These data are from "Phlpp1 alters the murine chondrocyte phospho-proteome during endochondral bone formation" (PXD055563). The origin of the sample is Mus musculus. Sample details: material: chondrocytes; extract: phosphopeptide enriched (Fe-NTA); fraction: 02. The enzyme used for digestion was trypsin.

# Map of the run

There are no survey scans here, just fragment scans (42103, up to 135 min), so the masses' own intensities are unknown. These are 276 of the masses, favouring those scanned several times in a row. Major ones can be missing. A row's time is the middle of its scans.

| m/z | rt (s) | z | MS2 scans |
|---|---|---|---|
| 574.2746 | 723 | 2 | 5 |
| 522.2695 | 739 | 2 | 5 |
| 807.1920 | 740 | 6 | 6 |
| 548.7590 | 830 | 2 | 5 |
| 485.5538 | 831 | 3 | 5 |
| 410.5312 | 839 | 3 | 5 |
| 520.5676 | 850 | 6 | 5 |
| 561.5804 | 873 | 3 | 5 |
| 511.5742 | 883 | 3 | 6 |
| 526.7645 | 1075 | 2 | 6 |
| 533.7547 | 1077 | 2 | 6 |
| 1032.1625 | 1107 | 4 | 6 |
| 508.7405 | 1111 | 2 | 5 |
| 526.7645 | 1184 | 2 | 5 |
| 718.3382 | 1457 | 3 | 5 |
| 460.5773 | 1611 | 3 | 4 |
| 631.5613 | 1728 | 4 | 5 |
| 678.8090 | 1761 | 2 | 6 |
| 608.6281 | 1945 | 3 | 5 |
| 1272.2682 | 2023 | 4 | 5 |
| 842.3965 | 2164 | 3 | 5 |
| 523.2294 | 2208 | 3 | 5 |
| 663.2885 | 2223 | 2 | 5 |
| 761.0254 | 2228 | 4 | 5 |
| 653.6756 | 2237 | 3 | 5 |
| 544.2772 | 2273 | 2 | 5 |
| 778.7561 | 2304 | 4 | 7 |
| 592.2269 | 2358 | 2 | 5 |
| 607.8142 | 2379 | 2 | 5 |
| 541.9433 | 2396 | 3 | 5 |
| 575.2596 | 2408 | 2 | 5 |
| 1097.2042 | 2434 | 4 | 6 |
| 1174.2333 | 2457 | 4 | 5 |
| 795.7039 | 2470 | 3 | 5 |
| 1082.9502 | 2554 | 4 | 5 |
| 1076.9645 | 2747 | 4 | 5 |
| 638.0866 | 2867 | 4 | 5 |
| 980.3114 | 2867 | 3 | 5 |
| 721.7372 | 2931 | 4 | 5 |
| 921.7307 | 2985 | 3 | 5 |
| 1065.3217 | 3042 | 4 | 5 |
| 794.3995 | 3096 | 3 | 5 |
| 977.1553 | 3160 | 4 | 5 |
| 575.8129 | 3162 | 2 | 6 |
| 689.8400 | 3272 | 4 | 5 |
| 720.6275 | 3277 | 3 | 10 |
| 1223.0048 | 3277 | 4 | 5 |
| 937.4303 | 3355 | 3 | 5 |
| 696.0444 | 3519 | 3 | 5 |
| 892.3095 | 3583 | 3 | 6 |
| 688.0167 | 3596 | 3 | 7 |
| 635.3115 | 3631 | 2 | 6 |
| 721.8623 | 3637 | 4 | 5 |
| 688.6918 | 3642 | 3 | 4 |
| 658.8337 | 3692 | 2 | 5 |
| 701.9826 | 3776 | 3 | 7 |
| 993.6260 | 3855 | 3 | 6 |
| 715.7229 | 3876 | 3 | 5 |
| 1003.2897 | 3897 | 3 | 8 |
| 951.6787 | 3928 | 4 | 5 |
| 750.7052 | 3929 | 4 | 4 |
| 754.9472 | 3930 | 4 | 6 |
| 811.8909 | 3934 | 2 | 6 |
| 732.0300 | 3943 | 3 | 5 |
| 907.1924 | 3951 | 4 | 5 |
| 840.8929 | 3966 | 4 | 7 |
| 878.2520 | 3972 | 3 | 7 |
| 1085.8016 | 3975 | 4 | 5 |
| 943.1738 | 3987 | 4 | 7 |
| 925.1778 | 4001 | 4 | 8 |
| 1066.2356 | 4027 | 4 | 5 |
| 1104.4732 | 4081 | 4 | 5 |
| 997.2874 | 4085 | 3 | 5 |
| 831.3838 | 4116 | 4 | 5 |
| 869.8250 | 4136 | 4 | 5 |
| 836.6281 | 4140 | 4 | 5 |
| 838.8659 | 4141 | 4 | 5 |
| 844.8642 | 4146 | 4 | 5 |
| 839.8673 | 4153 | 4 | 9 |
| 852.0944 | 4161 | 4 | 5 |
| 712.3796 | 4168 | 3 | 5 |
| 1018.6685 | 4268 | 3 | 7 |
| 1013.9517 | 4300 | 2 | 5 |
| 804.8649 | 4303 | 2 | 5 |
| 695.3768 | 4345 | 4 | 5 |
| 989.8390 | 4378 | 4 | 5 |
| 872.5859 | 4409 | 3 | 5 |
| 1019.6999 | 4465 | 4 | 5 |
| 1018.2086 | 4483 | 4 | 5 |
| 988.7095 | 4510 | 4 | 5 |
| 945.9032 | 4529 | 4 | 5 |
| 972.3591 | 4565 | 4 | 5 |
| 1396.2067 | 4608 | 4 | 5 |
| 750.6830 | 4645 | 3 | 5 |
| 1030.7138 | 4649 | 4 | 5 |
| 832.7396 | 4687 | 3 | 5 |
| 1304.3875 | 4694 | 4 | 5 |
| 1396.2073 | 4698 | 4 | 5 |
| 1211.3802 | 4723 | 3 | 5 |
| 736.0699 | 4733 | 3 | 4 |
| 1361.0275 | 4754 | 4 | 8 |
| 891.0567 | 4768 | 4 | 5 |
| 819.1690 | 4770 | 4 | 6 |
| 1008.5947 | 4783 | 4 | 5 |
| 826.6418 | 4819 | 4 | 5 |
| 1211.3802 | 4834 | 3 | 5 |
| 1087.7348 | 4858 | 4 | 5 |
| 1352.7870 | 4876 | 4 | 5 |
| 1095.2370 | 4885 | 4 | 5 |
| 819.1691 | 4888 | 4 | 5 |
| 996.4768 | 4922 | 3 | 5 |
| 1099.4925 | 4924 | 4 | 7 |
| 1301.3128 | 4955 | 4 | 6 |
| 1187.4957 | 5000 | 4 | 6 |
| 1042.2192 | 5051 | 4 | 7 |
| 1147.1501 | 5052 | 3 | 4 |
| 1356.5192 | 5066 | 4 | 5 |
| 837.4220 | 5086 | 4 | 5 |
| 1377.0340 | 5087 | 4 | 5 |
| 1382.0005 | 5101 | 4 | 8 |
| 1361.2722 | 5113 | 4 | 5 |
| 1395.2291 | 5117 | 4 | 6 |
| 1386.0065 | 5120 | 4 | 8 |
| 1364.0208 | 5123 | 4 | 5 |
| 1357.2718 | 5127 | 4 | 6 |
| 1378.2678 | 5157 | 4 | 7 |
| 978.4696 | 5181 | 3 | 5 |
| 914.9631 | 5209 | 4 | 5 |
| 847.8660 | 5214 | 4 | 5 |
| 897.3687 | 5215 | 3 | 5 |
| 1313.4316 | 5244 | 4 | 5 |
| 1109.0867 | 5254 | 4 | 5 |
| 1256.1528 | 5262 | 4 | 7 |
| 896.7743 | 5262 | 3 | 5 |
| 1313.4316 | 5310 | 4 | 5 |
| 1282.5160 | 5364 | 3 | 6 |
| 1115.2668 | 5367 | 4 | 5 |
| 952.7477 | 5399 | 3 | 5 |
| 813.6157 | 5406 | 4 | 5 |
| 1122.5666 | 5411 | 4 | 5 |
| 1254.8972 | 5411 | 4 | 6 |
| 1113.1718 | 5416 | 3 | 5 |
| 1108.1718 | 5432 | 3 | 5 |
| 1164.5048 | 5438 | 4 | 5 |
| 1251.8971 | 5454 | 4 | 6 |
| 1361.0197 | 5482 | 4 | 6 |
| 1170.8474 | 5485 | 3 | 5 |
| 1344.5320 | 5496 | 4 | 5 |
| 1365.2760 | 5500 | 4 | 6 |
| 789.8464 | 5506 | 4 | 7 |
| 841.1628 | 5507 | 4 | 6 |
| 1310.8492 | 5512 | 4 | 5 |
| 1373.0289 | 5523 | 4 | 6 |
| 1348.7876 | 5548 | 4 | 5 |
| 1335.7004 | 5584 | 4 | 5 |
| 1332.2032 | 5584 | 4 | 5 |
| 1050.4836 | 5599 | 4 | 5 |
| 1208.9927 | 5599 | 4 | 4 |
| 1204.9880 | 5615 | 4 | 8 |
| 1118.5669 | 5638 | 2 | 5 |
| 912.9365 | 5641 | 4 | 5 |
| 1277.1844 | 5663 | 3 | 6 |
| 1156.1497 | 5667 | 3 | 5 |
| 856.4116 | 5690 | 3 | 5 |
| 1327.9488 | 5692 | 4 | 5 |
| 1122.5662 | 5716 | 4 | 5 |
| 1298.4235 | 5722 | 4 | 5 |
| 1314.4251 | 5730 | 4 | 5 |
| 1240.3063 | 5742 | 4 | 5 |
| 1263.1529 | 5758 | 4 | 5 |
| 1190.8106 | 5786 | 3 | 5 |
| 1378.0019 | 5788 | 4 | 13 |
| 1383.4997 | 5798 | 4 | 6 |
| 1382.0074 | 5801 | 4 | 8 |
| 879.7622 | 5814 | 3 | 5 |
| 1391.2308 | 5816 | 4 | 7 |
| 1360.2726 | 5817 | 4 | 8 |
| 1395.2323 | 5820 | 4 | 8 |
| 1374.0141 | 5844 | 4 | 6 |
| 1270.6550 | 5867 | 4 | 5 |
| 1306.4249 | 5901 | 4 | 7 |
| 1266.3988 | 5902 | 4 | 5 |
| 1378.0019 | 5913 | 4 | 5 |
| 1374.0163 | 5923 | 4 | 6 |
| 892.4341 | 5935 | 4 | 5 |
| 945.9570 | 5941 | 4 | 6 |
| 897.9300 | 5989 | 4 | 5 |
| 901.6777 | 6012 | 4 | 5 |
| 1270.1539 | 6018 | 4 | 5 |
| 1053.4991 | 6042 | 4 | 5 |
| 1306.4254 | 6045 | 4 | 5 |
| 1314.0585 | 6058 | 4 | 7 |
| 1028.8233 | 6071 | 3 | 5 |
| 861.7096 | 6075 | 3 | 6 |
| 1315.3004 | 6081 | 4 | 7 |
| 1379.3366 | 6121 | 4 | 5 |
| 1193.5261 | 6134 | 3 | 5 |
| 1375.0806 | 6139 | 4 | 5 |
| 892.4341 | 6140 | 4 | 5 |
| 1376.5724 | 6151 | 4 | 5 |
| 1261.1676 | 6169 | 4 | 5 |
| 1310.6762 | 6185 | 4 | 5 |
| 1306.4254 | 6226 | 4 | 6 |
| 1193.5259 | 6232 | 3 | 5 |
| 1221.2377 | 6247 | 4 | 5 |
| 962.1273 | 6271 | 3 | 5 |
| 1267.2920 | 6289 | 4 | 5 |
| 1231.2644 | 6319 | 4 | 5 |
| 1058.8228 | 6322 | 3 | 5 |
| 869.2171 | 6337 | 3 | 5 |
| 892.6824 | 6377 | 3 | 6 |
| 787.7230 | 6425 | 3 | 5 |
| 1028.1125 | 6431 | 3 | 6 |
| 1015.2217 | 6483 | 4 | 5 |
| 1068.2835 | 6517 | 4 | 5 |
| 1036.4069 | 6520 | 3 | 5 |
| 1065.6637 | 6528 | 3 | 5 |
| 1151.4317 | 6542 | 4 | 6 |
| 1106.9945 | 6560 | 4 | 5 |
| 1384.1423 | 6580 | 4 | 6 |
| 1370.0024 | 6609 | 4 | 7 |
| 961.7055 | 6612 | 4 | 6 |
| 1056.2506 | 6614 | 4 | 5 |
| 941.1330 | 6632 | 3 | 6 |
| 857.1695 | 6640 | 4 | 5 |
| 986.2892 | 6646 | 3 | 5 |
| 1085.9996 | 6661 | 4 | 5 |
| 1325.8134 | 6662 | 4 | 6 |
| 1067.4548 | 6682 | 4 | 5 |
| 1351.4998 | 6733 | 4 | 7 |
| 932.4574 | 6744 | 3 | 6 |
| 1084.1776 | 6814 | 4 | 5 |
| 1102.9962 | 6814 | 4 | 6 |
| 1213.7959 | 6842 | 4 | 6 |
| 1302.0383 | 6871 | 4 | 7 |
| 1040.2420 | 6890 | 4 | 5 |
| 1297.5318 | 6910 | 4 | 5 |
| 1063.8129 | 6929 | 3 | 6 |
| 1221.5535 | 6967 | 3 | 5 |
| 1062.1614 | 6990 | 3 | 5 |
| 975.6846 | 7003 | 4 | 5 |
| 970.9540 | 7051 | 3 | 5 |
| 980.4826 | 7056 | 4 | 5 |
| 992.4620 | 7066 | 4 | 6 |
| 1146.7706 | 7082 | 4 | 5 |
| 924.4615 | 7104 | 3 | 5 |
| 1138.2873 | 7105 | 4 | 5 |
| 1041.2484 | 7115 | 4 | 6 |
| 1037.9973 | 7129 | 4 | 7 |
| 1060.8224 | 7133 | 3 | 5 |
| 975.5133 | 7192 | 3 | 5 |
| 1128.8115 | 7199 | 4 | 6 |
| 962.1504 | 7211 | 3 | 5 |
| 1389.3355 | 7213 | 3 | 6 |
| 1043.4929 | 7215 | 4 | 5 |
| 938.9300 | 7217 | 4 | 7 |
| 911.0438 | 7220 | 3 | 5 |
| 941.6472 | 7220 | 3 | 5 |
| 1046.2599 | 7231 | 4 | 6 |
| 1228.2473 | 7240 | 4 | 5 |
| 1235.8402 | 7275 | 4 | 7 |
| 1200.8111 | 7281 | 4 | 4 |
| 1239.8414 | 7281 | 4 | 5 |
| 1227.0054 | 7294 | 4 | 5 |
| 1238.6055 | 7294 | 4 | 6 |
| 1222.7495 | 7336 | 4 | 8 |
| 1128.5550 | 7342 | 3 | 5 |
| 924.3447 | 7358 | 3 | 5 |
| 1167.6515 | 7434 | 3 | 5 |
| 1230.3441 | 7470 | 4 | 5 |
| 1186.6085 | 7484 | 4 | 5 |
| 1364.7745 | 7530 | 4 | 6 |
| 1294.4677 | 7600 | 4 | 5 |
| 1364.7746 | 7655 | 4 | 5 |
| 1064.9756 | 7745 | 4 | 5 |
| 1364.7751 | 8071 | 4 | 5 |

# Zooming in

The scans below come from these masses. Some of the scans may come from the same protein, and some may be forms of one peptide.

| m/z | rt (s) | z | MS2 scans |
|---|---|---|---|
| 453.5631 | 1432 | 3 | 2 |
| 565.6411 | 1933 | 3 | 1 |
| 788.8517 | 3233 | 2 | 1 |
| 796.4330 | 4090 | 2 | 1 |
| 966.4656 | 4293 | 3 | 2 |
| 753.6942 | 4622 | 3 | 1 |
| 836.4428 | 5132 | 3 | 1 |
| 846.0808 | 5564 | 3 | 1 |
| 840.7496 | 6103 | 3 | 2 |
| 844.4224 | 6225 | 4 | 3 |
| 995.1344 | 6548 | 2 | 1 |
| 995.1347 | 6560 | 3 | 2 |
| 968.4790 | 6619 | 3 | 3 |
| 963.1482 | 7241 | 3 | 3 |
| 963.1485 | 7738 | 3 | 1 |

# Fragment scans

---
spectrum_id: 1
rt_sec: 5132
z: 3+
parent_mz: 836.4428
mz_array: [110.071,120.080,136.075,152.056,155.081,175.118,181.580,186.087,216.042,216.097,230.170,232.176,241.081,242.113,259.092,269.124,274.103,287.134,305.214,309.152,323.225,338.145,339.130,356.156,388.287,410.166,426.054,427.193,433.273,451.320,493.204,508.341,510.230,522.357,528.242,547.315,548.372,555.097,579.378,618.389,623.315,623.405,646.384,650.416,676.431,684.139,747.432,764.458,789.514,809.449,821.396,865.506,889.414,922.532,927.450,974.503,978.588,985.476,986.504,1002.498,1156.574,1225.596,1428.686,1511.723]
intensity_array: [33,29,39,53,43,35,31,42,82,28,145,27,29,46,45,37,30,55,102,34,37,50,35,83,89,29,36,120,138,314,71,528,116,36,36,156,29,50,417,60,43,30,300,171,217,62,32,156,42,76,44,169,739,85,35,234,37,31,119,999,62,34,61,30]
Identified fragments:
  451.320 y1
  508.341 y2
  579.378 y3
  650.416 y4
  764.458 y5
  865.506 y6
  978.588 y7
  433.273 b1
  547.315 b2
  646.384 b3
  889.414 b4
  1002.498 b5
  1156.574 b7
  1428.686 b10
  747.432 y5-NH3
  985.476 b5-NH3
  1225.596 b8-H2O
  1511.723 b11-H2O
  618.389 a3
  974.503 a5
  155.081 internal PG
  186.087 internal NA
  216.097 internal TN
  242.113 internal PGS
  269.124 internal NAT-H2O
  287.134 internal NAT
  356.156 internal PGSN
  427.193 internal PGSNA
  528.242 internal PGSNAT
  136.075 imm. Y
  216.042 imm. Y(ph)
  305.214 tag ion
ID: [TMTpro]-QNVY[Phospho]IPGSNATLTNAAGK[TMTpro] [99%]
From: Protocadherin gamma-C5 (Pcdhgc5, Q91XW9)

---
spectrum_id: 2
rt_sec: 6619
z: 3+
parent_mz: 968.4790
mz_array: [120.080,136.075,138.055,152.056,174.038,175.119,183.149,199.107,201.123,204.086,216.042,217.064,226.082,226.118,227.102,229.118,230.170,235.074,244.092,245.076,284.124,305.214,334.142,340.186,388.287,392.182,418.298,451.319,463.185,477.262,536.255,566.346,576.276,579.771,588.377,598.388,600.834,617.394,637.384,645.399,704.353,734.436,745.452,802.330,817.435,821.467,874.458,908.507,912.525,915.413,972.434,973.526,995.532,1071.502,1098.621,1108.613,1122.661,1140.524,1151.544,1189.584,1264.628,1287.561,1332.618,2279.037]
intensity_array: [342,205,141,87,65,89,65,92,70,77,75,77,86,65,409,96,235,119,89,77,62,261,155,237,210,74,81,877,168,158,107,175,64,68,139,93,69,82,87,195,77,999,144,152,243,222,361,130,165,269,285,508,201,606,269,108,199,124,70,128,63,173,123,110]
Identified fragments:
  451.319 y1
  566.346 y2
  637.384 y3
  734.436 y4
  821.467 y5
  908.507 y6
  995.532 y7
  1108.613 y8
  802.330 b5
  915.413 b6
  972.434 b7
  1071.502 b8
  704.353 b5-H3PO4
  817.435 b6-H3PO4
  874.458 b7-H3PO4
  973.526 b8-H3PO4
  1140.524 b9-H2O
  1287.561 b10-H2O
  201.123 internal LS
  217.064 internal SM[Oxidation]-H2O
  229.118 internal VE
  235.074 internal SM[Oxidation]
  284.124 internal PAD
  334.142 internal VSM[Oxidation]
  392.182 internal VEY
  463.185 internal SM[Oxidation]VE
  136.075 imm. Y
  305.214 tag ion
ID: [TMTpro]-SES[Phospho]GGLGVSM[Oxidation]VEYVLSSSPADK[TMTpro] [80%] or [TMTpro]-S[Phospho]ESGGLGVSM[Oxidation]VEYVLSSSPADK[TMTpro] [20%]
The site of the modification is ambiguous.
From: Pumilio homolog 2 (Pum2, Q80U58)

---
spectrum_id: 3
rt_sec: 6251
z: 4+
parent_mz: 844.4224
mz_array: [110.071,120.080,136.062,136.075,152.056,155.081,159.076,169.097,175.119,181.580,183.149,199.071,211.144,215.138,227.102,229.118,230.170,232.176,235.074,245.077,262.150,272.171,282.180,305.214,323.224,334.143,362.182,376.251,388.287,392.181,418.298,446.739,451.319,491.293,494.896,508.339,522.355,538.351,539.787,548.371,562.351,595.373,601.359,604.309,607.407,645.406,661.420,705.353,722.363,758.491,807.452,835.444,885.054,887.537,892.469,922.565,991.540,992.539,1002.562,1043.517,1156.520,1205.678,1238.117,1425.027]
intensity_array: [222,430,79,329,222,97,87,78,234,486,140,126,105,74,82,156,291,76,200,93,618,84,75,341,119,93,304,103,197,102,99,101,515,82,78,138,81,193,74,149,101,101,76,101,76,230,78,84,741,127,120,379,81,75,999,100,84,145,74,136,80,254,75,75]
Identified fragments:
  175.119 y1
  262.150 y2
  922.565 y5
  1205.678 y8
  722.363 b5
  835.444 b6
  892.469 b7
  991.540 b8
  807.452 a6
  334.143 internal VSM[Oxidation]
  661.420 internal DK[TMTpro]L
  136.075 imm. Y
  305.214 tag ion
ID: [TMTpro]-SESGGLGVSM[Oxidation]VEY[Phospho]VLSSSPADK[TMTpro]LDSR [35%] or [TMTpro]-SESGGLGVSM[Oxidation]VEYVLSSS[Phospho]PADK[TMTpro]LDSR [30%] or [TMTpro]-SESGGLGVSM[Oxidation]VEYVLS[Phospho]SSPADK[TMTpro]LDSR [10%] or [TMTpro]-SESGGLGVSM[Oxidation]VEYVLSS[Phospho]SPADK[TMTpro]LDSR [10%]
The site of the modification is ambiguous.
From: Pumilio homolog 2 (Pum2, Q80U58)

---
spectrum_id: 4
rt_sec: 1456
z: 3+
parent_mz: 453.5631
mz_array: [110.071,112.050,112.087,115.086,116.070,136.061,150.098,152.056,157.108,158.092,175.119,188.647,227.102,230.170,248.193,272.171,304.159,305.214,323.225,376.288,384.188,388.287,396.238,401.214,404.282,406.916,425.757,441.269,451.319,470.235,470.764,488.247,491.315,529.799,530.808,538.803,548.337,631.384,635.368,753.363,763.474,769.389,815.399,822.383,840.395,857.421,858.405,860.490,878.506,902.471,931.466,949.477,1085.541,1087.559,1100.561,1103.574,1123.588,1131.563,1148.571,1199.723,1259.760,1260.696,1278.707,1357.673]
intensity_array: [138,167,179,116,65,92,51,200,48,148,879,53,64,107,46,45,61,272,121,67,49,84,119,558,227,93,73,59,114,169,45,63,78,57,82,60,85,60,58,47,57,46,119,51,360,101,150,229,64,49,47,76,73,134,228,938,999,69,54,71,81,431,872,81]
Identified fragments:
  175.119 y1
  304.159 y2
  401.214 y3
  404.282 b1
  491.315 b2
  548.337 b3
  635.368 b4
  396.238 b5++
  157.108 y1-H2O
  158.092 y1-NH3
  384.188 y3-NH3
  470.235 y4-H3PO4
  857.421 y8-H3PO4
  860.490 b6-H3PO4
  376.288 a1
  112.087 imm. R-NH3
  305.214 tag ion
ID: [TMTpro]-VSGSRS[Phospho]PER [98%]
From: NF-kappa-B-activating protein (Nkap, Q9D0F4)

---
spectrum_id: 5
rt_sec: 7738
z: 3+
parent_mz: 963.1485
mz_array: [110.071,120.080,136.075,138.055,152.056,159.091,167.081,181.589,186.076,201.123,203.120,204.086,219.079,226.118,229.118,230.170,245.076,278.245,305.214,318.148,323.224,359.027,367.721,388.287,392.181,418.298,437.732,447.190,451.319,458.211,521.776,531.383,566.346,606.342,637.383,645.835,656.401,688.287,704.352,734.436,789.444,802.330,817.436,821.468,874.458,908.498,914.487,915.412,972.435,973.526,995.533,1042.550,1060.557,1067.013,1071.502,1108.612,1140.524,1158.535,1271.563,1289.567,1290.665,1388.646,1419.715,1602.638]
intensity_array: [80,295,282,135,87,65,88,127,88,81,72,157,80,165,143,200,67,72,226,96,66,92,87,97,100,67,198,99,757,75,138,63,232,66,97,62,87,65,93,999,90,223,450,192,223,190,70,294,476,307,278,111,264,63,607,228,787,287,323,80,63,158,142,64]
Identified fragments:
  451.319 y1
  566.346 y2
  637.383 y3
  734.436 y4
  367.721 y4++
  821.468 y5
  908.498 y6
  995.533 y7
  1108.612 y8
  688.287 b3
  802.330 b5
  915.412 b6
  972.435 b7
  1071.502 b8
  1158.535 b9
  1289.567 b10
  1388.646 b11
  704.352 b5-H3PO4
  817.436 b6-H3PO4
  874.458 b7-H3PO4
  973.526 b8-H3PO4
  1060.557 b9-H3PO4
  1140.524 b9-H2O
  1271.563 b10-H2O
  1290.665 b11-H3PO4
  1419.715 b12-H3PO4
  201.123 internal LS
  219.079 internal SM
  229.118 internal VE
  318.148 internal VSM
  392.181 internal VEY
  447.190 internal SMVE
  136.075 imm. Y
  305.214 tag ion
ID: [TMTpro]-SES[Phospho]GGLGVSMVEYVLSSSPADK[TMTpro] [60%] or [TMTpro]-S[Phospho]ESGGLGVSMVEYVLSSSPADK[TMTpro] [35%]
The site of the modification is ambiguous.
From: Pumilio homolog 2 (Pum2, Q80U58)

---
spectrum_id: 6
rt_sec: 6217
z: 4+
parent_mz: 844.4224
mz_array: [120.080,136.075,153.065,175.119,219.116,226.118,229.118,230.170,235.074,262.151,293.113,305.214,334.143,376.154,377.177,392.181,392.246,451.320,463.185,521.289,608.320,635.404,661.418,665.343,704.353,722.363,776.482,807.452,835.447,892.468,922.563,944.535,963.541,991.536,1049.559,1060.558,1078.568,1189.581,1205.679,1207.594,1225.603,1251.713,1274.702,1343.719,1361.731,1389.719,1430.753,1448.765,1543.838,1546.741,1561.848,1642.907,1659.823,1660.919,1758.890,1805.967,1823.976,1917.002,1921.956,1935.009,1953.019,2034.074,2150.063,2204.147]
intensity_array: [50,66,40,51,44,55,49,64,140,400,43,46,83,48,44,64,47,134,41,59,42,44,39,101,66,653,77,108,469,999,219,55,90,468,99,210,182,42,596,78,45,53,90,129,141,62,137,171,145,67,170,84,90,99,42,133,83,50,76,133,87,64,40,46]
Identified fragments:
  175.119 y1
  262.151 y2
  377.177 y3
  922.563 y5
  1205.679 y8
  1546.741 y11
  1659.823 y12
  1758.890 y13
  1921.956 y14
  2150.063 y16
  392.246 b1
  521.289 b2
  608.320 b3
  665.343 b4
  722.363 b5
  835.447 b6
  892.468 b7
  991.536 b8
  1078.568 b9
  1225.603 b10
  1274.702 y9-H3PO4
  1361.731 y10-H3PO4
  1448.765 y11-H3PO4
  1561.848 y12-H3PO4
  1660.919 y13-H3PO4
  1823.976 y14-H3PO4
  1953.019 y15-H3PO4
  704.353 b5-H2O
  1060.558 b9-H2O
  1207.594 b10-H2O
  1389.719 b12-CH4SO
  807.452 a6
  963.541 a8
  229.118 internal VE
  235.074 internal SM[Oxidation]
  293.113 internal EY
  334.143 internal VSM[Oxidation]
  376.154 internal M[Oxidation]VE
  392.181 internal VEY
  463.185 internal SM[Oxidation]VE
  661.418 internal DK[TMTpro]L
  944.535 internal PADK[TMTpro]LD
  136.075 imm. Y
  305.214 tag ion
ID: [TMTpro]-SESGGLGVSM[Oxidation]VEYVLSSS[Phospho]PADK[TMTpro]LDSR [95%]
From: Pumilio homolog 2 (Pum2, Q80U58)

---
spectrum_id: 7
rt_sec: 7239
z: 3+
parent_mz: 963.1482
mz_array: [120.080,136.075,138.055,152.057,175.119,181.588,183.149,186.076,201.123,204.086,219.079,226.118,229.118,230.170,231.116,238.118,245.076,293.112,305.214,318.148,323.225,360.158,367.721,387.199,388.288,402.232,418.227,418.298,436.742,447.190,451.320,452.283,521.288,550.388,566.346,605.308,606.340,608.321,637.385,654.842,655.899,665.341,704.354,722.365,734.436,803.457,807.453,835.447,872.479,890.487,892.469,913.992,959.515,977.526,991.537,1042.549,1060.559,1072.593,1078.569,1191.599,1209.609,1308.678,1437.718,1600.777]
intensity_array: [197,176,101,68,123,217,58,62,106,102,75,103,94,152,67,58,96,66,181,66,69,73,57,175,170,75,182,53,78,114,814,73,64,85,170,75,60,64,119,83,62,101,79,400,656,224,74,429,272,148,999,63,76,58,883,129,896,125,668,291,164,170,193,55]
Relative to scan 6, this peptide measures about 487.24 Da lighter. The peaks in common include scan 6's b2, b3, b4, b5, b6, b7, b8 and b9.
Identified fragments:
  451.320 y1
  566.346 y2
  637.385 y3
  734.436 y4
  367.721 y4++
  521.288 b2
  608.321 b3
  665.341 b4
  722.365 b5
  835.447 b6
  892.469 b7
  991.537 b8
  1078.569 b9
  1209.609 b10
  1308.678 b11
  1437.718 b12
  1600.777 b13
  803.457 y5-H3PO4
  402.232 y5-H3PO4++
  890.487 y6-H3PO4
  977.526 y7-H3PO4
  704.354 b5-H2O
  1060.559 b9-H2O
  1191.599 b10-H2O
  807.453 a6
  201.123 internal LS
  219.079 internal SM
  229.118 internal VE
  231.116 internal MV
  293.112 internal EY
  318.148 internal VSM
  360.158 internal MVE
  447.190 internal SMVE
  136.075 imm. Y
  305.214 tag ion
ID: [TMTpro]-SESGGLGVSMVEYVLSSS[Phospho]PADK[TMTpro] [98%]
From: Pumilio homolog 2 (Pum2, Q80U58)

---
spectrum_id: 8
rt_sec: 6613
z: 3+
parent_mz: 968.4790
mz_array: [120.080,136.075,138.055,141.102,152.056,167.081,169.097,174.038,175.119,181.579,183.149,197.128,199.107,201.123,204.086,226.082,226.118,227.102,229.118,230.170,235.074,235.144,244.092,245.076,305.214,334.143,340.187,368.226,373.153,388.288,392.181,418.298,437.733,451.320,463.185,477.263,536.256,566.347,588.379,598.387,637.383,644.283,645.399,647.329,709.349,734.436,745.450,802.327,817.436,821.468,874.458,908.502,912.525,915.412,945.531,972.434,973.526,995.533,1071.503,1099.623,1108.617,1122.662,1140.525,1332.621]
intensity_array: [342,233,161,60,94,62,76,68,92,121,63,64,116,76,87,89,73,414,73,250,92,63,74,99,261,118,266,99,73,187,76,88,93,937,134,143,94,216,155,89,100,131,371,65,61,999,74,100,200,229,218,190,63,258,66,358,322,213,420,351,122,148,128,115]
Relative to scan 7, the neutral mass is about 15.99 Da heavier. Recurring here: scan 7's y1, y2, y3 and y4.
Identified fragments:
  451.320 y1
  566.347 y2
  637.383 y3
  734.436 y4
  821.468 y5
  908.502 y6
  995.533 y7
  1108.617 y8
  802.327 b5
  915.412 b6
  972.434 b7
  1071.503 b8
  647.329 b4-H3PO4
  817.436 b6-H3PO4
  874.458 b7-H3PO4
  973.526 b8-H3PO4
  1140.525 b9-H2O
  141.102 internal PA-CO
  169.097 internal PA
  201.123 internal LS
  229.118 internal VE
  235.074 internal SM[Oxidation]
  334.143 internal VSM[Oxidation]
  392.181 internal VEY
  463.185 internal SM[Oxidation]VE
  136.075 imm. Y
  305.214 tag ion
ID: [TMTpro]-SES[Phospho]GGLGVSM[Oxidation]VEYVLSSSPADK[TMTpro] [80%] or [TMTpro]-S[Phospho]ESGGLGVSM[Oxidation]VEYVLSSSPADK[TMTpro] [20%]
The site of the modification is ambiguous.
From: Pumilio homolog 2 (Pum2, Q80U58)

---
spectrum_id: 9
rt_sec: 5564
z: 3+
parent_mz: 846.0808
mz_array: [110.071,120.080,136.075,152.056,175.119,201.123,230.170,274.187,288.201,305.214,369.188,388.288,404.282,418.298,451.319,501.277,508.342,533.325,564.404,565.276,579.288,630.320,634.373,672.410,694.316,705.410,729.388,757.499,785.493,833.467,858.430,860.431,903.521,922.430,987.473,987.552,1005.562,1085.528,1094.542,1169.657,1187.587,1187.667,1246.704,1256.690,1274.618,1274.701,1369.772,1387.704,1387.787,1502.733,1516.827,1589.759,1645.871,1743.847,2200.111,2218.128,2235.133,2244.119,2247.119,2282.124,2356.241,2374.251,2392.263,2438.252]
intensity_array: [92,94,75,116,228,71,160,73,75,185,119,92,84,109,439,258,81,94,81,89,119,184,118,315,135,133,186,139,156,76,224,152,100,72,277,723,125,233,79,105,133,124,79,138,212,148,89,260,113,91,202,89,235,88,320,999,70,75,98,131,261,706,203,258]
Identified fragments:
  175.119 y1
  274.187 y2
  565.276 y5
  694.316 y6
  922.430 y8
  1085.528 b7
  1743.847 b13
  501.277 y5-CH4SO
  630.320 y6-CH4SO
  729.388 y7-CH4SO
  858.430 y8-CH4SO
  987.473 y9-CH4SO
  1187.587 y11-CH4SO
  1274.618 y12-CH4SO
  1387.704 y13-CH4SO
  1502.733 y14-CH4SO
  1589.759 y15-CH4SO
  672.410 b4-H3PO4
  785.493 b5-H3PO4
  987.552 b7-H3PO4
  1187.667 b9-H3PO4
  1274.701 b10-H3PO4
  1387.787 b11-H3PO4
  1516.827 b12-H3PO4
  1645.871 b13-H3PO4
  305.214 tag ion
ID: [TMTpro]-ARAS[Phospho]LSDLSSLEEVEGM[Oxidation]SVR [45%] or [TMTpro]-ARASLSDLS[Phospho]SLEEVEGM[Oxidation]SVR [25%] or [TMTpro]-ARASLSDLSS[Phospho]LEEVEGM[Oxidation]SVR [15%] or [TMTpro]-ARASLS[Phospho]DLSSLEEVEGM[Oxidation]SVR [10%]
The site of the modification is ambiguous.
From: E3 ubiquitin-protein ligase RNF34 (Rnf34, Q99KR6)

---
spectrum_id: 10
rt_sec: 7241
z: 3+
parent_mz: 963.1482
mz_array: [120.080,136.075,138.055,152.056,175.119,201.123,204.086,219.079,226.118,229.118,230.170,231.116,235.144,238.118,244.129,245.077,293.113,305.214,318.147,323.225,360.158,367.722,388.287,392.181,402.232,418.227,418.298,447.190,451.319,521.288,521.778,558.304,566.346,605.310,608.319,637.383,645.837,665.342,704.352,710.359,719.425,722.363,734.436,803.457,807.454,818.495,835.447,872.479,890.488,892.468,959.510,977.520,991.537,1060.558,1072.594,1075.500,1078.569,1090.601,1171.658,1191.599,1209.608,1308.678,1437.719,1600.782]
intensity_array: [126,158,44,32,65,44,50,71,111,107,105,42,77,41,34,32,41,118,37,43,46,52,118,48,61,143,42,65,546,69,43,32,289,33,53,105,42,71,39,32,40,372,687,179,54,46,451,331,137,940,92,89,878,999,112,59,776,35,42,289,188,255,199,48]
The same precursor as scan 7 and at about the same time. Recurring here: that scan's b11, b12, b13, y1, y2, y3, y4 and y4++.
Identified fragments:
  451.319 y1
  566.346 y2
  637.383 y3
  734.436 y4
  367.722 y4++
  1075.500 y7
  521.288 b2
  608.319 b3
  665.342 b4
  722.363 b5
  835.447 b6
  892.468 b7
  991.537 b8
  1078.569 b9
  1209.608 b10
  1308.678 b11
  1437.719 b12
  1600.782 b13
  803.457 y5-H3PO4
  402.232 y5-H3PO4++
  890.488 y6-H3PO4
  977.520 y7-H3PO4
  1090.601 y8-H3PO4
  704.352 b5-H2O
  1060.558 b9-H2O
  1191.599 b10-H2O
  807.454 a6
  201.123 internal LS
  219.079 internal SM
  226.118 internal GVS-H2O
  229.118 internal VE
  231.116 internal MV
  244.129 internal GVS
  293.113 internal EY
  318.147 internal VSM
  360.158 internal MVE
  392.181 internal VEY
  447.190 internal SMVE
  136.075 imm. Y
  305.214 tag ion
ID: [TMTpro]-SESGGLGVSMVEYVLSSS[Phospho]PADK[TMTpro] [99%]
From: Pumilio homolog 2 (Pum2, Q80U58)

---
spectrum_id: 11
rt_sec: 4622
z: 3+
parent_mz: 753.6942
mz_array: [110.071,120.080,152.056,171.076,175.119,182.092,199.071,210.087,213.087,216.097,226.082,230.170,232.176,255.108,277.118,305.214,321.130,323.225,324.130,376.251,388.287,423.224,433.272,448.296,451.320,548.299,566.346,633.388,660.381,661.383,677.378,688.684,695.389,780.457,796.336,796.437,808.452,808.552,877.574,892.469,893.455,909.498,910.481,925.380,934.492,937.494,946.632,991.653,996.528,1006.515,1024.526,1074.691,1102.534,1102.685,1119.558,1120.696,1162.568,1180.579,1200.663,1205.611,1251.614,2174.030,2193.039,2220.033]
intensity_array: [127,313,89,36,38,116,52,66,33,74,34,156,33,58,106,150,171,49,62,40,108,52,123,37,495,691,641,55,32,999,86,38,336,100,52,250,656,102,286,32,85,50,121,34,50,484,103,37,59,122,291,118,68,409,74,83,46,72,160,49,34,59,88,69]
Identified fragments:
  451.320 y1
  566.346 y2
  695.389 y3
  796.437 y4
  910.481 y5
  433.272 b1
  548.299 b2
  661.383 b3
  808.452 b4
  937.494 b5
  1024.526 b6
  677.378 y3-H2O
  892.469 y5-H2O
  893.455 y5-NH3
  1006.515 b6-H2O
  1180.579 b8-H3PO4
  1251.614 b9-H3PO4
  633.388 a3
  780.457 a4
  909.498 a5
  996.528 a6
  216.097 internal NT
  277.118 internal FE
  120.080 imm. F
  305.214 tag ion
ID: [TMTpro]-QDLFESSS[Phospho]ANTEDK[TMTpro] [50%] or [TMTpro]-QDLFESS[Phospho]SANTEDK[TMTpro] [45%]
The site of the modification is ambiguous.
From: Serine/threonine-protein phosphatase 6 regulatory subunit 3 (Ppp6r3, Q922D4)

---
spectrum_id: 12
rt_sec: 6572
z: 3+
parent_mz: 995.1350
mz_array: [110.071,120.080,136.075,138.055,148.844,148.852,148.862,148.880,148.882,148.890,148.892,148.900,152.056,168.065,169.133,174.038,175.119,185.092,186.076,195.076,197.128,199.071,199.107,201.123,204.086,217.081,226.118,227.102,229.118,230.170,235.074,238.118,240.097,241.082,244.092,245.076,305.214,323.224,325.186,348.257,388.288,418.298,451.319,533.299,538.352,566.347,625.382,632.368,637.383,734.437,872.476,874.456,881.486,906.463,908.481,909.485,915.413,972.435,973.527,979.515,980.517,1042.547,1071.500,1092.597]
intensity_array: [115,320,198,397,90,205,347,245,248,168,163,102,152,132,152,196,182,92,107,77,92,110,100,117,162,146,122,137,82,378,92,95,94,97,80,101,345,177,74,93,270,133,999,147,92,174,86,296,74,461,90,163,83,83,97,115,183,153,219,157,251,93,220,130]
Identified fragments:
  451.319 y1
  566.347 y2
  637.383 y3
  734.437 y4
  915.413 b6
  972.435 b7
  1071.500 b8
  1042.547 y17-H3PO4++
  874.456 b7-H3PO4
  973.527 b8-H3PO4
  136.075 imm. Y
  305.214 tag ion
ID: [TMTpro]-SES[Phospho]GGLGVSM[Oxidation]VEYVLS[Phospho]SSPADK[TMTpro] [25%] or [TMTpro]-SES[Phospho]GGLGVSM[Oxidation]VEYVLSSS[Phospho]PADK[TMTpro] [20%] or [TMTpro]-SES[Phospho]GGLGVSM[Oxidation]VEYVLSS[Phospho]SPADK[TMTpro] [15%] or [TMTpro]-SES[Phospho]GGLGVS[Phospho]M[Oxidation]VEYVLSSSPADK[TMTpro] [5%] or something unlisted [35%]
The site of the modification is ambiguous.
From: Pumilio homolog 2 (Pum2, Q80U58), if the peptide is right

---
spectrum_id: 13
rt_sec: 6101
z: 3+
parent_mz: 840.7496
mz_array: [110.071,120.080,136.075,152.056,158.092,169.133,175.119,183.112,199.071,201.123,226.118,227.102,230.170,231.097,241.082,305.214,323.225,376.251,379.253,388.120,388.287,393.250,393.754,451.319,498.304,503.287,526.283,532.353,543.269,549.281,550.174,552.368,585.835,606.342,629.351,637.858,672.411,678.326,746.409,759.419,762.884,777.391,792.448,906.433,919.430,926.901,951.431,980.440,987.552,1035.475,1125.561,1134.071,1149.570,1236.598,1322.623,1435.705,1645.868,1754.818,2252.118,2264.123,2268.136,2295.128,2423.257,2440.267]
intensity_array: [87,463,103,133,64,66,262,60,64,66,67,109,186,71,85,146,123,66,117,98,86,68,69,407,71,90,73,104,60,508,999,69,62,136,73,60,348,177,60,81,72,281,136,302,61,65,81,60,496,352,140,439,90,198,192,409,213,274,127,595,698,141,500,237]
Identified fragments:
  175.119 y1
  549.281 y5
  678.326 y6
  777.391 y7
  906.433 y8
  1035.475 y9
  1322.623 y12
  1435.705 y13
  376.251 b1
  532.353 b2
  543.269 b7++
  158.092 y1-NH3
  672.411 b4-H3PO4
  393.250 b5-H3PO4++
  987.552 b7-H3PO4
  637.858 b10-H3PO4++
  1645.868 b13-H3PO4
  305.214 tag ion
  393.754 b5-H3PO4++ M+1
ID: [TMTpro]-ARAS[Phospho]LSDLSSLEEVEGMSVR [95%] or [TMTpro]-ARASLS[Phospho]DLSSLEEVEGMSVR [5%]
The site of the modification is ambiguous.
From: E3 ubiquitin-protein ligase RNF34 (Rnf34, Q99KR6)

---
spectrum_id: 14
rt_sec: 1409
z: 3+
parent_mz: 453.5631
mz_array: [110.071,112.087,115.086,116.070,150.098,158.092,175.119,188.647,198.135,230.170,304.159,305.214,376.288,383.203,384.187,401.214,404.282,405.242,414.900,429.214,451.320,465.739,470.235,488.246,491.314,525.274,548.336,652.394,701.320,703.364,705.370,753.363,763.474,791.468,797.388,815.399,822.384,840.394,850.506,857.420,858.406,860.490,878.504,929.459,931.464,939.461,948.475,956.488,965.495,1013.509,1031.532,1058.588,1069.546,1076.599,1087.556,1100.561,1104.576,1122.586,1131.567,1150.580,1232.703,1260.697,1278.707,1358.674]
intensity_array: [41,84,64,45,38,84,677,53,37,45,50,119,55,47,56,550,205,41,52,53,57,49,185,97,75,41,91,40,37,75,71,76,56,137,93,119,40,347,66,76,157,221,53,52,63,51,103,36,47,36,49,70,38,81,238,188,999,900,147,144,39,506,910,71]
Same precursor as scan 4. Shared peaks include that scan's b1, b2, b3, y1, y2 and y3.
Identified fragments:
  175.119 y1
  304.159 y2
  401.214 y3
  404.282 b1
  491.314 b2
  548.336 b3
  791.468 b5
  158.092 y1-NH3
  383.203 y3-H2O
  384.187 y3-NH3
  470.235 y4-H3PO4
  857.420 y8-H3PO4
  429.214 y8-H3PO4++
  860.490 b6-H3PO4
  376.288 a1
  763.474 a5
  1358.674 precursor
  112.087 imm. R-NH3
  305.214 tag ion
ID: [TMTpro]-VSGSRS[Phospho]PER [95%]
From: NF-kappa-B-activating protein (Nkap, Q9D0F4)

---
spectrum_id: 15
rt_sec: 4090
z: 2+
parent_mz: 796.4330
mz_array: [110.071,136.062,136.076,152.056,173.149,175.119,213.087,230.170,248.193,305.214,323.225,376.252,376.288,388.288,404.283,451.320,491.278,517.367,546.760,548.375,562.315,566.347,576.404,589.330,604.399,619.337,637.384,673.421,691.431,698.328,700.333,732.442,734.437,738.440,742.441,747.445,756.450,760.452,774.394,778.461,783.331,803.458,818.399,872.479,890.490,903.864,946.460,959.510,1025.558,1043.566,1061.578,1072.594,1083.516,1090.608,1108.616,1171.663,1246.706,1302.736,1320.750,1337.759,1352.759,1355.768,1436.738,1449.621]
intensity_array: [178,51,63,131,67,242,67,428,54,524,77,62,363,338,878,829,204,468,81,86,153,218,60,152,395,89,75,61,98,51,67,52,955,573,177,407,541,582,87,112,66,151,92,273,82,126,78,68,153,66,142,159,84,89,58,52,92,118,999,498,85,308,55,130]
Compared with scan 7, this peptide measures about 1295.57 Da lighter. Shared peaks include that scan's y1, y2, y3 and y4.
Identified fragments:
  451.320 y1
  566.347 y2
  637.384 y3
  734.437 y4
  404.283 b1
  517.367 b2
  604.399 b3
  691.431 b4
  803.458 y5-H3PO4
  890.490 y6-H3PO4
  1090.608 y8-H3PO4
  673.421 b4-H2O
  760.452 b5-H3PO4
  1043.566 b8-H3PO4
  376.288 a1
  576.404 a3
  747.445 precursor-H3PO4++
  305.214 tag ion
ID: [TMTpro]-VLSSS[Phospho]PADK[TMTpro] [99%]
From: Pumilio homolog 2 (Pum2, Q80U58)

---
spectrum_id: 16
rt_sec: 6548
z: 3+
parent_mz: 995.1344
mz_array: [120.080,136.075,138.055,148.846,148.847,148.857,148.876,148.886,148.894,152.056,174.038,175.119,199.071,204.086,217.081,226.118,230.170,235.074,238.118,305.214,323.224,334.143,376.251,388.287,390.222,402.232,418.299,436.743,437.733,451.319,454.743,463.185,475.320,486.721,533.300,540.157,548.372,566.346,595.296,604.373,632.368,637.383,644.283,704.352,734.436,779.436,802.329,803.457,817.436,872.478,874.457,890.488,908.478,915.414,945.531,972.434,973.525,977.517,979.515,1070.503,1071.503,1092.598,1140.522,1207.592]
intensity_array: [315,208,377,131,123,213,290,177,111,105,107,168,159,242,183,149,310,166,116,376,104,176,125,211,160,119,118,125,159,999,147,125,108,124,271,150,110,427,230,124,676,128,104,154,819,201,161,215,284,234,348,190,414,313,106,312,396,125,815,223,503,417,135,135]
Compared with scan 7, this peptide measures about 95.96 Da heavier. The peaks in common include scan 7's y1, y2, y3 and y4.
Identified fragments:
  451.319 y1
  566.346 y2
  637.383 y3
  734.436 y4
  802.329 b5
  915.414 b6
  972.434 b7
  1071.503 b8
  803.457 y5-H3PO4
  402.232 y5-H3PO4++
  890.488 y6-H3PO4
  977.517 y7-H3PO4
  704.352 b5-H3PO4
  817.436 b6-H3PO4
  874.457 b7-H3PO4
  973.525 b8-H3PO4
  1140.522 b9-H2O
  1207.592 b10-H3PO4
  334.143 internal VSM[Oxidation]
  463.185 internal SM[Oxidation]VE
  136.075 imm. Y
  305.214 tag ion
ID: [TMTpro]-SES[Phospho]GGLGVSM[Oxidation]VEYVLSSS[Phospho]PADK[TMTpro] [60%] or [TMTpro]-S[Phospho]ESGGLGVSM[Oxidation]VEYVLSSS[Phospho]PADK[TMTpro] [35%]
The site of the modification is ambiguous.
From: Pumilio homolog 2 (Pum2, Q80U58)

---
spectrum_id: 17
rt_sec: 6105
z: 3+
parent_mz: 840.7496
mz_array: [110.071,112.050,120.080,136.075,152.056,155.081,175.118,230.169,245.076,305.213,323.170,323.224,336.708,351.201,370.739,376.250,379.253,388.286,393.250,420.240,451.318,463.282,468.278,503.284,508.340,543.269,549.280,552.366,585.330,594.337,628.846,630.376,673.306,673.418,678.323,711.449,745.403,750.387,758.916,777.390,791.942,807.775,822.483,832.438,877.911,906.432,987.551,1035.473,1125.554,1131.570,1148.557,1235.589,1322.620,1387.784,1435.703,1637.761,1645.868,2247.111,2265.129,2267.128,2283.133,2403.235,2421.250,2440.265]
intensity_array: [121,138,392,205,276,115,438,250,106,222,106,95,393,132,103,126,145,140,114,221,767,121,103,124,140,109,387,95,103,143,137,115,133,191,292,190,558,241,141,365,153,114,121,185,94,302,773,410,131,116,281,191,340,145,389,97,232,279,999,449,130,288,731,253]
The same precursor as scan 13 and at about the same time. Shared peaks include scan 13's y1, y5, y6, y7, y8, y9, y12 and y13.
Identified fragments:
  175.118 y1
  549.280 y5
  678.323 y6
  777.390 y7
  906.432 y8
  1035.473 y9
  1148.557 y10
  1235.589 y11
  1322.620 y12
  1435.703 y13
  1637.761 y15
  376.250 b1
  543.269 b7++
  336.708 b4-H3PO4++
  393.250 b5-H3PO4++
  987.551 b7-H3PO4
  594.337 b9-H3PO4++
  1387.784 b11-H3PO4
  758.916 b12-H3PO4++
  1645.868 b13-H3PO4
  305.213 tag ion
ID: [TMTpro]-ARAS[Phospho]LSDLSSLEEVEGMSVR [99%]
From: E3 ubiquitin-protein ligase RNF34 (Rnf34, Q99KR6)

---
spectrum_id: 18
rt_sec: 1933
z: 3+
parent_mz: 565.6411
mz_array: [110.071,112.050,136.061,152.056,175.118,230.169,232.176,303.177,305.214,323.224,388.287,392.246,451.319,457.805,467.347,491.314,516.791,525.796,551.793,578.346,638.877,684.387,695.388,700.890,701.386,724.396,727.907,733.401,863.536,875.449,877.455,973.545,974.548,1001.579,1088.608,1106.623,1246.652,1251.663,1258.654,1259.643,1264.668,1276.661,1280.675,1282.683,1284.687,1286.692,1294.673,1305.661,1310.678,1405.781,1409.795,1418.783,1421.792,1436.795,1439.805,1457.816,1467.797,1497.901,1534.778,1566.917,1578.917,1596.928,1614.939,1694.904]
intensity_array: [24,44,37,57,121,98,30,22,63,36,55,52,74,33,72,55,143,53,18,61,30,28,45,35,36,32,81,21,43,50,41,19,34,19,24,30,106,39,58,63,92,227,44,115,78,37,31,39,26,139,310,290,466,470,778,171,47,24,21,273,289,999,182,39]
Identified fragments:
  175.118 y1
  303.177 y2
  863.536 y4
  392.246 b1
  491.314 b2
  578.346 b3
  1106.623 y7-H3PO4
  1694.904 precursor
  305.214 tag ion
ID: [TMTpro]-SVSSS[Phospho]QK[TMTpro]QR [60%] or [TMTpro]-SVSS[Phospho]SQK[TMTpro]QR [30%]
The site of the modification is ambiguous.
From: MAP/microtubule affinity-regulating kinase 3 (Mark3, Q03141)

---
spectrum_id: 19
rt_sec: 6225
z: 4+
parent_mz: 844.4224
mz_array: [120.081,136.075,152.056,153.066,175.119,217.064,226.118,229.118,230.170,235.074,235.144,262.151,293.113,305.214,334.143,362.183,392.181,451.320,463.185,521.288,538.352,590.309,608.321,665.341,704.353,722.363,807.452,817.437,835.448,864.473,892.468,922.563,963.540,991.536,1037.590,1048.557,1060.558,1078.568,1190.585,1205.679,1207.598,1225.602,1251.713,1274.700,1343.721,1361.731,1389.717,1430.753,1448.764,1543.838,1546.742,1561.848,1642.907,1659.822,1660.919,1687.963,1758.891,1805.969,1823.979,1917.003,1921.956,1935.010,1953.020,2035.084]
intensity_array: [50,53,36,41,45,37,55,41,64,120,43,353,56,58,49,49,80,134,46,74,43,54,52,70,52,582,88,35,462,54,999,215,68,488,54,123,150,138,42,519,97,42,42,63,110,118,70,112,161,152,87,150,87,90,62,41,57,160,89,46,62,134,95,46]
Same precursor as scan 6 and at about the same time. Shared peaks include scan 6's y1, y2, y5, y8, y11, y12, y13 and y14.
Identified fragments:
  175.119 y1
  262.151 y2
  922.563 y5
  1037.590 y6
  1205.679 y8
  1546.742 y11
  1659.822 y12
  1758.891 y13
  1921.956 y14
  521.288 b2
  608.321 b3
  665.341 b4
  722.363 b5
  835.448 b6
  892.468 b7
  991.536 b8
  1078.568 b9
  1225.602 b10
  1274.700 y9-H3PO4
  1361.731 y10-H3PO4
  1448.764 y11-H3PO4
  1561.848 y12-H3PO4
  1660.919 y13-H3PO4
  1823.979 y14-H3PO4
  1953.020 y15-H3PO4
  590.309 b3-H2O
  704.353 b5-H2O
  817.437 b6-H2O
  1060.558 b9-H2O
  1207.598 b10-H2O
  1389.717 b12-CH4SO
  807.452 a6
  864.473 a7
  963.540 a8
  217.064 internal SM[Oxidation]-H2O
  229.118 internal VE
  235.074 internal SM[Oxidation]
  293.113 internal EY
  334.143 internal VSM[Oxidation]
  392.181 internal VEY
  463.185 internal SM[Oxidation]VE
  136.075 imm. Y
  305.214 tag ion
ID: [TMTpro]-SESGGLGVSM[Oxidation]VEYVLSSS[Phospho]PADK[TMTpro]LDSR [95%]
From: Pumilio homolog 2 (Pum2, Q80U58)

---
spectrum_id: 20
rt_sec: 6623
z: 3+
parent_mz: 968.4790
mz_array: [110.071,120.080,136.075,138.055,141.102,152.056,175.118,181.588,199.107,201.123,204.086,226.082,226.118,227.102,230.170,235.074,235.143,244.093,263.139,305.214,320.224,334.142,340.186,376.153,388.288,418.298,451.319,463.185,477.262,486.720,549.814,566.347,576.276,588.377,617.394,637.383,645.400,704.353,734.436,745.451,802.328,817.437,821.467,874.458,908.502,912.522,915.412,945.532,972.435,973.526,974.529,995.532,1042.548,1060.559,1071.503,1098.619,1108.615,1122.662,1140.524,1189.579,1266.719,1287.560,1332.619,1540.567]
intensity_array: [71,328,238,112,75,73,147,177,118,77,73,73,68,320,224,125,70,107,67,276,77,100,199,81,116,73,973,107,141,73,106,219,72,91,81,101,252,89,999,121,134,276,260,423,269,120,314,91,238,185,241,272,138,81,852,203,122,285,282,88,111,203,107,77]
Compared with scan 7, this peptide measures about 15.99 Da heavier. Recurring here: that scan's y1, y2, y3 and y4.
Identified fragments:
  451.319 y1
  566.347 y2
  637.383 y3
  734.436 y4
  821.467 y5
  908.502 y6
  995.532 y7
  1108.615 y8
  802.328 b5
  915.412 b6
  972.435 b7
  1071.503 b8
  1042.548 y17-H2O++
  704.353 b5-H3PO4
  817.437 b6-H3PO4
  874.458 b7-H3PO4
  973.526 b8-H3PO4
  1060.559 b9-H3PO4
  1140.524 b9-H2O
  1287.560 b10-H2O
  201.123 internal LS
  235.074 internal SM[Oxidation]
  235.143 internal YV-CO
  263.139 internal YV
  334.142 internal VSM[Oxidation]
  376.153 internal M[Oxidation]VE
  463.185 internal SM[Oxidation]VE
  136.075 imm. Y
  305.214 tag ion
ID: [TMTpro]-SES[Phospho]GGLGVSM[Oxidation]VEYVLSSSPADK[TMTpro] [80%] or [TMTpro]-S[Phospho]ESGGLGVSM[Oxidation]VEYVLSSSPADK[TMTpro] [15%]
The site of the modification is ambiguous.
From: Pumilio homolog 2 (Pum2, Q80U58)

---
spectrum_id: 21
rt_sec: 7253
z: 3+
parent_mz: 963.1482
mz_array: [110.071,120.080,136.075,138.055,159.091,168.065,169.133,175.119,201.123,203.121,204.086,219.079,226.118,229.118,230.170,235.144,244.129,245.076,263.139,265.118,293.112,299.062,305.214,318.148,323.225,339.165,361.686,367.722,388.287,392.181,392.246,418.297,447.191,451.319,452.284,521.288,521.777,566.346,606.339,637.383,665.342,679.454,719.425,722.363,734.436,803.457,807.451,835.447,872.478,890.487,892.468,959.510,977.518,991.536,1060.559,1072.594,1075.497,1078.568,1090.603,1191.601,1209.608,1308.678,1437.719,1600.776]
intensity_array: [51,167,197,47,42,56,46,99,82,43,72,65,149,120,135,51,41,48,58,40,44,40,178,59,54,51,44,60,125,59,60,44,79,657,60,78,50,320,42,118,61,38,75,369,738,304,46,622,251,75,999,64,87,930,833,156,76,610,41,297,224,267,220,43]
Same precursor as scan 7 and at about the same time. The peaks in common include that scan's b11, b12, b13, y1, y2, y3, y4 and y4++.
Identified fragments:
  451.319 y1
  566.346 y2
  637.383 y3
  734.436 y4
  367.722 y4++
  1075.497 y7
  392.246 b1
  521.288 b2
  665.342 b4
  722.363 b5
  835.447 b6
  892.468 b7
  991.536 b8
  1078.568 b9
  1209.608 b10
  1308.678 b11
  1437.719 b12
  1600.776 b13
  803.457 y5-H3PO4
  890.487 y6-H3PO4
  977.518 y7-H3PO4
  1090.603 y8-H3PO4
  1060.559 b9-H2O
  1191.601 b10-H2O
  807.451 a6
  201.123 internal LS
  219.079 internal SM
  226.118 internal GVS-H2O
  229.118 internal VE
  235.144 internal YV-CO
  244.129 internal GVS
  263.139 internal YV
  265.118 internal EY-CO
  293.112 internal EY
  318.148 internal VSM
  392.181 internal VEY
  447.191 internal SMVE
  136.075 imm. Y
  305.214 tag ion
ID: [TMTpro]-SESGGLGVSMVEYVLSSS[Phospho]PADK[TMTpro] [95%]
From: Pumilio homolog 2 (Pum2, Q80U58)

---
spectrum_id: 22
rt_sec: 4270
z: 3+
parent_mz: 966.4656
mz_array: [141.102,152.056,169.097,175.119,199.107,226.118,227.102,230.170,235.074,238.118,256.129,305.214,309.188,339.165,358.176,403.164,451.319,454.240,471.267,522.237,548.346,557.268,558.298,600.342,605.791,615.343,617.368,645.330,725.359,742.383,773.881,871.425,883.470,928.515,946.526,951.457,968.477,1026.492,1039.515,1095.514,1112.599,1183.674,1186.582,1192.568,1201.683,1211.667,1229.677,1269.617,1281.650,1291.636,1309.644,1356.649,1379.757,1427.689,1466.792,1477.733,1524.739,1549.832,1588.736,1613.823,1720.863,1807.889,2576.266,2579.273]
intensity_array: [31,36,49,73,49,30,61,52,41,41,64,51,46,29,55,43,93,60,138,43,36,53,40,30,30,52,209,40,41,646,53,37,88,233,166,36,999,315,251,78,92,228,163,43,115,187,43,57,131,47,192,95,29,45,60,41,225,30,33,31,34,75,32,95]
Identified fragments:
  175.119 y1
  471.267 y5
  558.298 y6
  645.330 y7
  742.383 y8
  871.425 y9
  968.477 y10
  1039.515 y11
  1186.582 y12
  1588.736 y16
  548.346 b2
  358.176 b3++
  1026.492 b6
  557.268 b7++
  605.791 b8++
  1309.644 b9
  1477.733 b11
  454.240 y5-NH3
  725.359 y8-NH3
  951.457 y10-NH3
  1269.617 y13-CH4SO
  1356.649 y14-CH4SO
  1427.689 y15-CH4SO
  1524.739 y16-CH4SO
  1720.863 y18-CH4SO
  1807.889 y19-CH4SO
  617.368 b3-H3PO4
  309.188 b3-H3PO4++
  928.515 b6-H3PO4
  1095.514 b7-H2O
  1112.599 b8-H3PO4
  1192.568 b8-H2O
  1211.667 b9-H3PO4
  1291.636 b9-H2O
  1379.757 b11-H3PO4
  1466.792 b12-H3PO4
  773.881 b12-H2O++
  1613.823 b13-H3PO4
  1281.650 a9
  141.102 internal PA-CO
  169.097 internal PA
  199.107 internal PE-CO
  226.118 internal PGA
  227.102 internal PE
  235.074 internal SM[Oxidation]
  238.118 internal PAS-H2O
  256.129 internal PAS
  403.164 internal PASM[Oxidation]
  305.214 tag ion
ID: [TMTpro]-SRS[Phospho]PVDSPVPASM[Oxidation]FAPEPSSPGAAR [98%]
From: GTP-binding protein 1 (Gtpbp1, O08582)

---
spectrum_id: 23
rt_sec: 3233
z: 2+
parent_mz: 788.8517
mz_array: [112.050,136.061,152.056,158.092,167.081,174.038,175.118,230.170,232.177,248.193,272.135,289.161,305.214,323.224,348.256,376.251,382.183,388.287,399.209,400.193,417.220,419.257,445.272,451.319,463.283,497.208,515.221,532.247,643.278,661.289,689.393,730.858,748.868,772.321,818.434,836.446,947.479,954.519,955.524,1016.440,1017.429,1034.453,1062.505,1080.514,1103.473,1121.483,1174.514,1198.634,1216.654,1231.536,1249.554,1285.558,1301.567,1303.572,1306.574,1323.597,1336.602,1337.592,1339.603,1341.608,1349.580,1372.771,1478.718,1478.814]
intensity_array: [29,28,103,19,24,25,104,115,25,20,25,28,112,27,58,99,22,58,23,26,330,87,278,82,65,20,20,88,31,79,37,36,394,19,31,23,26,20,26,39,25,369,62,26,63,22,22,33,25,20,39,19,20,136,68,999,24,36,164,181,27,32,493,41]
Identified fragments:
  175.118 y1
  289.161 y2
  417.220 y3
  532.247 y4
  661.289 y5
  1034.453 y8
  376.251 b1
  158.092 y1-NH3
  272.135 y2-NH3
  399.209 y3-H2O
  400.193 y3-NH3
  515.221 y4-NH3
  643.278 y5-H2O
  772.321 y6-H2O
  1016.440 y8-H2O
  1017.429 y8-NH3
  1103.473 y9-H3PO4
  445.272 b2-H3PO4
  689.393 b4-H3PO4
  818.434 b5-H3PO4
  947.479 b6-H3PO4
  1062.505 b7-H3PO4
  348.256 a1
  305.214 tag ion
ID: [TMTpro]-AS[Phospho]PFEEDQNR [99%]
From: Pumilio homolog 2 (Pum2, Q80U58)

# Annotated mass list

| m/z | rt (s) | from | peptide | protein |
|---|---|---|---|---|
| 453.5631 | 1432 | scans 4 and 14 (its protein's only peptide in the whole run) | [TMTpro]-VSGSRS[Phospho]PER | Nkap (rests on one peptide) |
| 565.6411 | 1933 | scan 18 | [TMTpro]-SVSSS[Phospho]QK[TMTpro]QR (site uncertain) | Mark3 |
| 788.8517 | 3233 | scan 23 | [TMTpro]-AS[Phospho]PFEEDQNR | Pum2 |
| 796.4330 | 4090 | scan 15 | [TMTpro]-VLSSS[Phospho]PADK[TMTpro] | Pum2 |
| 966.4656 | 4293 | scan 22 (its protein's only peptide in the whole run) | [TMTpro]-SRS[Phospho]PVDSPVPASM[Oxidation]FAPEPSSPGAAR | Gtpbp1 (rests on one peptide) |
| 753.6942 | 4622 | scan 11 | [TMTpro]-QDLFESSS[Phospho]ANTEDK[TMTpro] (site uncertain) | Ppp6r3 |
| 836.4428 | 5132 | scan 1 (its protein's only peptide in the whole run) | [TMTpro]-QNVY[Phospho]IPGSNATLTNAAGK[TMTpro] | Pcdhgc5 (rests on one peptide) |
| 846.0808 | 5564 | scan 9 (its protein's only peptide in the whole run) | [TMTpro]-ARAS[Phospho]LSDLSSLEEVEGM[Oxidation]SVR (site uncertain) | Rnf34 (rests on one peptide) |
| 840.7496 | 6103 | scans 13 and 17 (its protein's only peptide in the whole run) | [TMTpro]-ARAS[Phospho]LSDLSSLEEVEGMSVR | Rnf34 (rests on one peptide) |
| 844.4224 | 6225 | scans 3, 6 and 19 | [TMTpro]-SESGGLGVSM[Oxidation]VEYVLSSS[Phospho]PADK[TMTpro]LDSR | Pum2 |
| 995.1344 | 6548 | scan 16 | [TMTpro]-SES[Phospho]GGLGVSM[Oxidation]VEYVLSSS[Phospho]PADK[TMTpro] (site uncertain) | Pum2 |
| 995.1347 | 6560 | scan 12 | [TMTpro]-SES[Phospho]GGLGVSM[Oxidation]VEYVLS[Phospho]SSPADK[TMTpro] (only a guess) | Pum2, if the peptide is right |
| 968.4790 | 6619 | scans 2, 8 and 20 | [TMTpro]-SES[Phospho]GGLGVSM[Oxidation]VEYVLSSSPADK[TMTpro] (site uncertain) | Pum2 |
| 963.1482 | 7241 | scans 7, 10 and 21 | [TMTpro]-SESGGLGVSMVEYVLSSS[Phospho]PADK[TMTpro] | Pum2 |
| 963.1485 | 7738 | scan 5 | [TMTpro]-SES[Phospho]GGLGVSMVEYVLSSSPADK[TMTpro] (site uncertain) | Pum2 |

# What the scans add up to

- Scans 2, 3, 5, 6, 7, 8, 10, 15, 16, 19, 20, 21 and 23: 4 peptides of Pumilio homolog 2 (Pum2, Q80U58). These scans cover residues 85-110 and 135-144 of its 1066 residues. Scan 12 may belong here too.